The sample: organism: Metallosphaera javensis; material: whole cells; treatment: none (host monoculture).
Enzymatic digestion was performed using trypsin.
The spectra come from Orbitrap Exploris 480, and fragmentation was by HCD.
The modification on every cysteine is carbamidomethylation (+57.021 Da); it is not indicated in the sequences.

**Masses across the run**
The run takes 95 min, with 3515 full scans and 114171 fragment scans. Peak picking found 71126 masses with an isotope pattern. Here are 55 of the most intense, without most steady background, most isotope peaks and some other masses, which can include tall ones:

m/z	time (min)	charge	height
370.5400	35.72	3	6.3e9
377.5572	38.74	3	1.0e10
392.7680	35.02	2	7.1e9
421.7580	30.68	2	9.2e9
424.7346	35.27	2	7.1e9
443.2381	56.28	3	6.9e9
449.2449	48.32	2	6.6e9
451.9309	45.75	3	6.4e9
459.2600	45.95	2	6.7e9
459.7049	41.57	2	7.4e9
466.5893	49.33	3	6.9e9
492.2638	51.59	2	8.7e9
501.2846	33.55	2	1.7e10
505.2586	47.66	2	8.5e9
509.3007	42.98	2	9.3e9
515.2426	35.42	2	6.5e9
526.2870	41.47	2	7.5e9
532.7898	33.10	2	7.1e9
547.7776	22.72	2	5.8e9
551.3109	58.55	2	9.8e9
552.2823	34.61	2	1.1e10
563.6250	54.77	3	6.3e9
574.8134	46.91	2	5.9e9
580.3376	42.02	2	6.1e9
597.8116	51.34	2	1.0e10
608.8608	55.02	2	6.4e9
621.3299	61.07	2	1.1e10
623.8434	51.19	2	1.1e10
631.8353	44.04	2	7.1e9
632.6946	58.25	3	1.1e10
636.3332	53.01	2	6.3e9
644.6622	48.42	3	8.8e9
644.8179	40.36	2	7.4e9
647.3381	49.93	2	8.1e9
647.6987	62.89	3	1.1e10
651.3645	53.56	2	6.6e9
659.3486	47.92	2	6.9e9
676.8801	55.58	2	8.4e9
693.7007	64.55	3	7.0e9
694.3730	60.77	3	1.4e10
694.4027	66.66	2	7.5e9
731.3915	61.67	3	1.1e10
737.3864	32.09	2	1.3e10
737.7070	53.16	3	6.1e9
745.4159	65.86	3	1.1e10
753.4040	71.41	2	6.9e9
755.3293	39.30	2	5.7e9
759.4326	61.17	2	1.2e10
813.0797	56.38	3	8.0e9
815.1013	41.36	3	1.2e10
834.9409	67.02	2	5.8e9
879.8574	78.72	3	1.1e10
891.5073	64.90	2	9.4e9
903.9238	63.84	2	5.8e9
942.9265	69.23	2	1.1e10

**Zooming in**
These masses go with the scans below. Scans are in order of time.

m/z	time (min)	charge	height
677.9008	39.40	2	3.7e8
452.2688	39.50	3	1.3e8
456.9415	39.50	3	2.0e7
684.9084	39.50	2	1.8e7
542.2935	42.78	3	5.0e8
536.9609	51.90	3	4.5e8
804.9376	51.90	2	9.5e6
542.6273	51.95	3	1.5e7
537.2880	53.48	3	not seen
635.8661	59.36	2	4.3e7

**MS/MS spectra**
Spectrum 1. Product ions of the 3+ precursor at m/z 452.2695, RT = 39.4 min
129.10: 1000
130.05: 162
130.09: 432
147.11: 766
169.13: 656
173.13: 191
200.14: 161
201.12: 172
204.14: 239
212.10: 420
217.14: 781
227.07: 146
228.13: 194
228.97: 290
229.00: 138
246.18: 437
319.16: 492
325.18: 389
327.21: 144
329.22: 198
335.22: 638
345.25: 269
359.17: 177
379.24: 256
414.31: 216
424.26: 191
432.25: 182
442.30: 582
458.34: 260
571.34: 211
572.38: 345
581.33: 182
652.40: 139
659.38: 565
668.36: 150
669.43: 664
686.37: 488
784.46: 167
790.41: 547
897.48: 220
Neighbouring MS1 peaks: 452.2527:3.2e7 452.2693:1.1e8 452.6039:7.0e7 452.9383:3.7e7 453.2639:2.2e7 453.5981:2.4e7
Candidate: KLSIEDPNLVVK 99%
Fragment matches: y1 at 147.11 | y2 at 246.18 | y3 at 345.25 | y3²⁺ at 173.13 | y4 at 458.34 | y5 at 572.38 | y6 at 669.43 | y6²⁺ at 335.22 | y7 at 784.46 | b3 at 329.22 | b4 at 442.30 | b5 at 571.34 | b6 at 686.37 | b8 at 897.48 | y1-H2O at 129.10 | y1-NH3 at 130.09 | y6-NH3 at 652.40 | b6-H2O at 668.36 | a4 at 414.31 | int(NL-CO) at 200.14 | int(LS) at 201.12 | int(PN) at 212.10 | int(NL) at 228.13 | int(PNL) at 325.18 | int(NLV) at 327.21 | int(PNLV) at 424.26

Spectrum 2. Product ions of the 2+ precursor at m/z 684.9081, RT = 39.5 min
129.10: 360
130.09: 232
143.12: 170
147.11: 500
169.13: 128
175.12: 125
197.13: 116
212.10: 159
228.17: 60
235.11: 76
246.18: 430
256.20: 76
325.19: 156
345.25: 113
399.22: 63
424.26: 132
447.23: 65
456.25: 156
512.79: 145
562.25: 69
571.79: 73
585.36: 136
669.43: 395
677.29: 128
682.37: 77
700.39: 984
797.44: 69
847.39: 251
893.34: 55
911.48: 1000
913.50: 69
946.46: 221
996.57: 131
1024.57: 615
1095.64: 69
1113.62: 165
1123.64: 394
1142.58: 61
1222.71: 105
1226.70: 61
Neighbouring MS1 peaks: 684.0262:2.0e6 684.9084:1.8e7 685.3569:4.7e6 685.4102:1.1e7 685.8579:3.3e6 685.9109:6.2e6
Against scan 1, this peptide measures about 14.01 Da heavier. The peaks in common include that scan's y1, y2, y3 and y6. Moved by the same mass: scan 1's b5 to 585.36, b6 to 700.39, b8 to 911.48.
Candidate: K(me)LSIEDPNLVVK 90%
Fragment matches: y1 at 147.11 | y2 at 246.18 | y3 at 345.25 | y6 at 669.43 | y8 at 913.50 | y10 at 1113.62 | y11 at 1226.70 | b2 at 256.20 | b5 at 585.36 | b6 at 700.39 | b7 at 797.44 | b7²⁺ at 399.22 | b8 at 911.48 | b8²⁺ at 456.25 | b9 at 1024.57 | b9²⁺ at 512.79 | b10 at 1123.64 | b11 at 1222.71 | y1-H2O at 129.10 | y1-NH3 at 130.09 | y2-H2O at 228.17 | b6-H2O at 682.37 | a9 at 996.57 | a10 at 1095.64 | int(PN) at 212.10 | int(PNL) at 325.19 | int(PNLV) at 424.26

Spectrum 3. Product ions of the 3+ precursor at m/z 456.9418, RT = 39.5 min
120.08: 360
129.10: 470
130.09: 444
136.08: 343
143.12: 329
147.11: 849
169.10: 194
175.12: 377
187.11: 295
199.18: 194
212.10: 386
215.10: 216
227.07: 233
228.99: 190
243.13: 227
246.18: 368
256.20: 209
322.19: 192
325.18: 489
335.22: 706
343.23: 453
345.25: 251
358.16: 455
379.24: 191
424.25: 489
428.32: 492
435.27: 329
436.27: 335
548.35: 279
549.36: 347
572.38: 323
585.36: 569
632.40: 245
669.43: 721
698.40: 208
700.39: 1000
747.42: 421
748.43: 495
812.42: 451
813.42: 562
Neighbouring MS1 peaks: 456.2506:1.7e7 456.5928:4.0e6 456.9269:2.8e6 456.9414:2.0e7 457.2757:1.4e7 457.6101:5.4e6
Same neutral mass as scan 2, at another charge and at about the same time. Shared peaks include that scan's b2, b5, b6, y1, y2, y3 and y6.
Candidate: K(me)LSIEDPNLVVK 90%
Fragment matches: y1 at 147.11 | y2 at 246.18 | y3 at 345.25 | y5 at 572.38 | y6 at 669.43 | y6²⁺ at 335.22 | b2 at 256.20 | b3 at 343.23 | b5 at 585.36 | b6 at 700.39 | y1-H2O at 129.10 | y1-NH3 at 130.09 | int(PNL) at 325.18 | int(IED) at 358.16 | int(PNLV) at 424.25

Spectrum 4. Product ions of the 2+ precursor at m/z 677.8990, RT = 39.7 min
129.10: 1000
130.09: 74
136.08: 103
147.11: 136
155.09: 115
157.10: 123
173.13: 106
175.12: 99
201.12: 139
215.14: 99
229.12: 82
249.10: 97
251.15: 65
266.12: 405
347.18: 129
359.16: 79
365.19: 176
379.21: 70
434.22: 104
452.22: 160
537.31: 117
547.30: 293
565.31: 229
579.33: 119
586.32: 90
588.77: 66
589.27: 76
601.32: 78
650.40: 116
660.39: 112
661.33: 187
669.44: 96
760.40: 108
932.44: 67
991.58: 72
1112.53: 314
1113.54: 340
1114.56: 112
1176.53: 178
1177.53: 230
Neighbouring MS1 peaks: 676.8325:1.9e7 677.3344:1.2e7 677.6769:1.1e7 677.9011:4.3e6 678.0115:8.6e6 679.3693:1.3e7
Candidate: KLSIEDPNLVVK 60%
Fragment matches: y1 at 147.11 | y6 at 669.44 | y1-H2O at 129.10 | y1-NH3 at 130.09

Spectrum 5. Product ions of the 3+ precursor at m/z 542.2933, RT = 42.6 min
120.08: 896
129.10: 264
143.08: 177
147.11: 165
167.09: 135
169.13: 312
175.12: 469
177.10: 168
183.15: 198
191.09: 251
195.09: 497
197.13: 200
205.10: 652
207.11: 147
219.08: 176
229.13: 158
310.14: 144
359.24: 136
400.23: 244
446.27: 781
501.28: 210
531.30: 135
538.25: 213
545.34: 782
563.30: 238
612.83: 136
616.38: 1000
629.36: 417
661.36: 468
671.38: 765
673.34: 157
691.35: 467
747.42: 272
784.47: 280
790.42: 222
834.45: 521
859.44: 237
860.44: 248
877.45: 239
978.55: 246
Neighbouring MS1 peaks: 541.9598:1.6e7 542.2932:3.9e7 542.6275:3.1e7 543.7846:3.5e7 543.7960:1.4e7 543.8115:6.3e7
Candidate: FGVPVM(ox)GHIGLTPQR 99%
Fragment matches: y1 at 175.12 | y3 at 400.23 | y4 at 501.28 | y6 at 671.38 | y7 at 784.47 | y9 at 978.55 | y10²⁺ at 563.30 | y11²⁺ at 612.83 | y12²⁺ at 661.36 | b2 at 205.10 | y12-CH4SO²⁺ at 629.36 | a2 at 177.10 | int(PVM(ox)GH) at 538.25 | immonium F at 120.08

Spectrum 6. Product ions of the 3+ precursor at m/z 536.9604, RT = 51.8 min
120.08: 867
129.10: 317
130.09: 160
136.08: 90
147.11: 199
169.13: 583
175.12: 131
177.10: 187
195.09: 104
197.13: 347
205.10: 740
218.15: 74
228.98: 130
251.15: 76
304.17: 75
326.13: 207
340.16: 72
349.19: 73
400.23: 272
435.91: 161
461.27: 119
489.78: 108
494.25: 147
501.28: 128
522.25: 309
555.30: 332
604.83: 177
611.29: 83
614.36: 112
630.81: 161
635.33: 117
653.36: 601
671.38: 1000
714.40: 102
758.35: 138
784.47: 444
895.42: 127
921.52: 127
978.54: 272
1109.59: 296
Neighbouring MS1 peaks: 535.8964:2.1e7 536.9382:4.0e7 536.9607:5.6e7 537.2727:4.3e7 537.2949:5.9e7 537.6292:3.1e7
Compared with scan 5, this peptide measures about 16.00 Da lighter. Shared peaks include that scan's b2, y1, y3, y4, y6, y7 and y9. Moved by the same mass, divided by the ion's charge: that scan's y10²⁺ to 555.30, y11²⁺ to 604.83, y12²⁺ to 653.36.
Candidate: FGVPVMGHIGLTPQR 99%
Fragment matches: y1 at 175.12 | y3 at 400.23 | y4 at 501.28 | y5 at 614.36 | y6 at 671.38 | y7 at 784.47 | y8 at 921.52 | y8²⁺ at 461.27 | y9 at 978.54 | y9²⁺ at 489.78 | y10 at 1109.59 | y10²⁺ at 555.30 | y11²⁺ at 604.83 | y12²⁺ at 653.36 | y12³⁺ at 435.91 | b2 at 205.10 | b3 at 304.17 | a2 at 177.10 | int(VP-CO) at 169.13 | int(GH) at 195.09 | int(VP) at 197.13 | int(HI) at 251.15 | int(MGH) at 326.13 | int(PVMGH) at 522.25 | int(PVMGHI) at 635.33 | immonium F at 120.08
Likely co-fragmented peptide: KGGNPFIHFFDMAK [z=3] - y1 at 147.11 | y2 at 218.15 | y3 at 349.19 | y5 at 611.29 | b7 at 714.40 | y6 at 758.35 | y7 at 895.42

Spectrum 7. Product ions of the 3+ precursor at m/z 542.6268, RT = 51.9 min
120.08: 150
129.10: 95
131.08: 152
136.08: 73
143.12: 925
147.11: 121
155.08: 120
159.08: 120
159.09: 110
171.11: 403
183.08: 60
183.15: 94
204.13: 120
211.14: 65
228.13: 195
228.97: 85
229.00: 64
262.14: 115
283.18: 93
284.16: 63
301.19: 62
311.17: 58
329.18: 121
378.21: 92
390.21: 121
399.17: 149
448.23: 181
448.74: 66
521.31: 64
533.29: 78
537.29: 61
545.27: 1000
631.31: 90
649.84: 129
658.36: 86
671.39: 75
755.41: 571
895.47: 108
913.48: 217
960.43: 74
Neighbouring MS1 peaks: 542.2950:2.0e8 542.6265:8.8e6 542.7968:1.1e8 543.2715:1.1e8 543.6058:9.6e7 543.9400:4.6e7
Candidate: FGVPVM(ox)GHIGLTPQR via the M+1 peak 40%
Fragment matches: y6 at 671.39 | immonium F at 120.08

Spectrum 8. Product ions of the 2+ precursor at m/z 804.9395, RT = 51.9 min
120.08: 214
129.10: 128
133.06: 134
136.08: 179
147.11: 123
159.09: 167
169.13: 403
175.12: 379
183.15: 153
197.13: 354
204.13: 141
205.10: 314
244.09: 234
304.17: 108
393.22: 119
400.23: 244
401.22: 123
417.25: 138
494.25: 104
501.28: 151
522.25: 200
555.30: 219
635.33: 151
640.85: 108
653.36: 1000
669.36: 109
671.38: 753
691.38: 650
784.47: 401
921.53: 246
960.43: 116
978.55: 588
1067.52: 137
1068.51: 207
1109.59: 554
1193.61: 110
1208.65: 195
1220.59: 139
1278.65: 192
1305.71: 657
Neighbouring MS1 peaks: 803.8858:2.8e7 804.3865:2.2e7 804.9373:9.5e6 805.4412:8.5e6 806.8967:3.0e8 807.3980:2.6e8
The same neutral mass as scan 6, at another charge and at about the same time. The peaks in common include that scan's y4, y6, y7, y8, y9, y10, y10²⁺ and y12²⁺.
Candidate: FGVPVMGHIGLTPQR 99%
Fragment matches: y1 at 175.12 | y3 at 400.23 | y4 at 501.28 | y6 at 671.38 | y7 at 784.47 | y8 at 921.53 | y9 at 978.55 | y10 at 1109.59 | y10²⁺ at 555.30 | y11 at 1208.65 | y12 at 1305.71 | y12²⁺ at 653.36 | b2 at 205.10 | b3 at 304.17 | b4 at 401.22 | int(VP-CO) at 169.13 | int(VP) at 197.13 | int(PVMGH) at 522.25 | int(PVMGHI) at 635.33 | immonium F at 120.08

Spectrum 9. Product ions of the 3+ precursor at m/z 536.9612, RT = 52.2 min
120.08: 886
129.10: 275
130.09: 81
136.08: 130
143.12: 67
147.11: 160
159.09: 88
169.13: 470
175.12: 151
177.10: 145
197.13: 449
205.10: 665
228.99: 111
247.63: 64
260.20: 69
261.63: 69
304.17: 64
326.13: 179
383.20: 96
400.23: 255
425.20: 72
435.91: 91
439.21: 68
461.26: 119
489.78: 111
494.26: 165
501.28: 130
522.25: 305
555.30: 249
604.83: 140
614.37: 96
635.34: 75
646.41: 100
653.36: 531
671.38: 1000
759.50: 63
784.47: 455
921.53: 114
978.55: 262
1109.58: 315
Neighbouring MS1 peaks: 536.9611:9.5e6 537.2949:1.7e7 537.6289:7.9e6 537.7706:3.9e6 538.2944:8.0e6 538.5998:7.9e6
The same precursor as scan 6 and at about the same time. Shared peaks include scan 6's y8²⁺, y9, y9²⁺, y10, y10²⁺, y11²⁺, y12²⁺ and y12³⁺.
Candidate: FGVPVMGHIGLTPQR 99%
Fragment matches: y1 at 175.12 | y3 at 400.23 | y4 at 501.28 | y5 at 614.37 | y6 at 671.38 | y7 at 784.47 | y8 at 921.53 | y8²⁺ at 461.26 | y9 at 978.55 | y9²⁺ at 489.78 | y10 at 1109.58 | y10²⁺ at 555.30 | y11²⁺ at 604.83 | y12²⁺ at 653.36 | y12³⁺ at 435.91 | b2 at 205.10 | b3 at 304.17 | b4-H2O at 383.20 | a2 at 177.10 | int(VP-CO) at 169.13 | int(VP) at 197.13 | int(MGH) at 326.13 | int(VMGH) at 425.20 | int(MGHI) at 439.21 | int(PVMGH) at 522.25 | int(PVMGHI) at 635.34 | immonium F at 120.08

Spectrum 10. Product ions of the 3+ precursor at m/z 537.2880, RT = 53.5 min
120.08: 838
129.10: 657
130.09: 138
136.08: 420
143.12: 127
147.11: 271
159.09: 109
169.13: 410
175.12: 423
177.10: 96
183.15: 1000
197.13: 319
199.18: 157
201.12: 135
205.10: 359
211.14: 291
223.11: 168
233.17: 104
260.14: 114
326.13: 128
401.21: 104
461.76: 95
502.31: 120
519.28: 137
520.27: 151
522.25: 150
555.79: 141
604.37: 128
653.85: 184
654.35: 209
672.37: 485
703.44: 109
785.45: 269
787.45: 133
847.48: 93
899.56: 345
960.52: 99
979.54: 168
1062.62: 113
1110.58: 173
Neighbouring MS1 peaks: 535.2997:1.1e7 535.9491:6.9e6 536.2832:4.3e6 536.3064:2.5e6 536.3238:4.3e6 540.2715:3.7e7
Relative to scan 8, the neutral mass is about 0.98 Da heavier. The peaks in common include that scan's b2, b4 and y1. Moved by the same mass, divided by the ion's charge: that scan's y6 to 672.37, y7 to 785.45, y9 to 979.54, y10 to 1110.58, y10²⁺ to 555.79.
Candidate: FGVPVMGHIGLTPQ(deam)R 98%
Fragment matches: y1 at 175.12 | y6 at 672.37 | y7 at 785.45 | y8²⁺ at 461.76 | y9 at 979.54 | y10 at 1110.58 | y10²⁺ at 555.79 | b2 at 205.10 | b4 at 401.21 | b13²⁺ at 653.85 | y6-H2O at 654.35 | a2 at 177.10 | int(MGH) at 326.13 | int(PVMGH) at 522.25 | immonium F at 120.08

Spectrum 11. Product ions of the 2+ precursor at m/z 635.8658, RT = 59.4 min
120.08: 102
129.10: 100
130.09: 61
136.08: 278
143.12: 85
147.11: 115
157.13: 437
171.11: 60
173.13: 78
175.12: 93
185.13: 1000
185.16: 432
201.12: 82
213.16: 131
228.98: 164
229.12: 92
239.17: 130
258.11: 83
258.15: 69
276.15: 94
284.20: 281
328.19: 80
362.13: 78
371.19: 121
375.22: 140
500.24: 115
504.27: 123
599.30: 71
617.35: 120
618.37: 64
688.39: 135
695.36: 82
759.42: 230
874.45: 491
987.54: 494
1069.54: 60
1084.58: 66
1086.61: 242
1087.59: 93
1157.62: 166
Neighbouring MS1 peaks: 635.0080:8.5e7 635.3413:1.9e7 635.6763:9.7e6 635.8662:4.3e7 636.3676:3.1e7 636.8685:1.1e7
Candidate: IAVLDAALEVEK 99%
Fragment matches: y1 at 147.11 | y2 at 276.15 | y3 at 375.22 | y4 at 504.27 | y5 at 617.35 | y6 at 688.39 | y7 at 759.42 | y8 at 874.45 | y9 at 987.54 | y10 at 1086.61 | b2 at 185.13 | b3 at 284.20 | y1-H2O at 129.10 | y1-NH3 at 130.09 | y2-H2O at 258.15 | a2 at 157.13 | int(AV-CO) at 143.12 | int(AV) at 171.11 | int(VL-CO) at 185.16 | int(LD-CO) at 201.12 | int(VL) at 213.16 | int(LD) at 229.12 | int(DAA) at 258.11 | int(VLD) at 328.19 | int(LDAA) at 371.19

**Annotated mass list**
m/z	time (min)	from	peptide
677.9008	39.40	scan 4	KLSIEDPNLVVK (uncertain)
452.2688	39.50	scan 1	KLSIEDPNLVVK
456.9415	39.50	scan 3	K(me)LSIEDPNLVVK
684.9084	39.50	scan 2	K(me)LSIEDPNLVVK
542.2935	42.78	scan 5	FGVPVM(ox)GHIGLTPQR
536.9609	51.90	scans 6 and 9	FGVPVMGHIGLTPQR
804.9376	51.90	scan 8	FGVPVMGHIGLTPQR
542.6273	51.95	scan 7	FGVPVM(ox)GHIGLTPQR via the M+1 peak (only a guess)
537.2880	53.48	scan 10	FGVPVMGHIGLTPQ(deam)R
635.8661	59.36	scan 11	IAVLDAALEVEK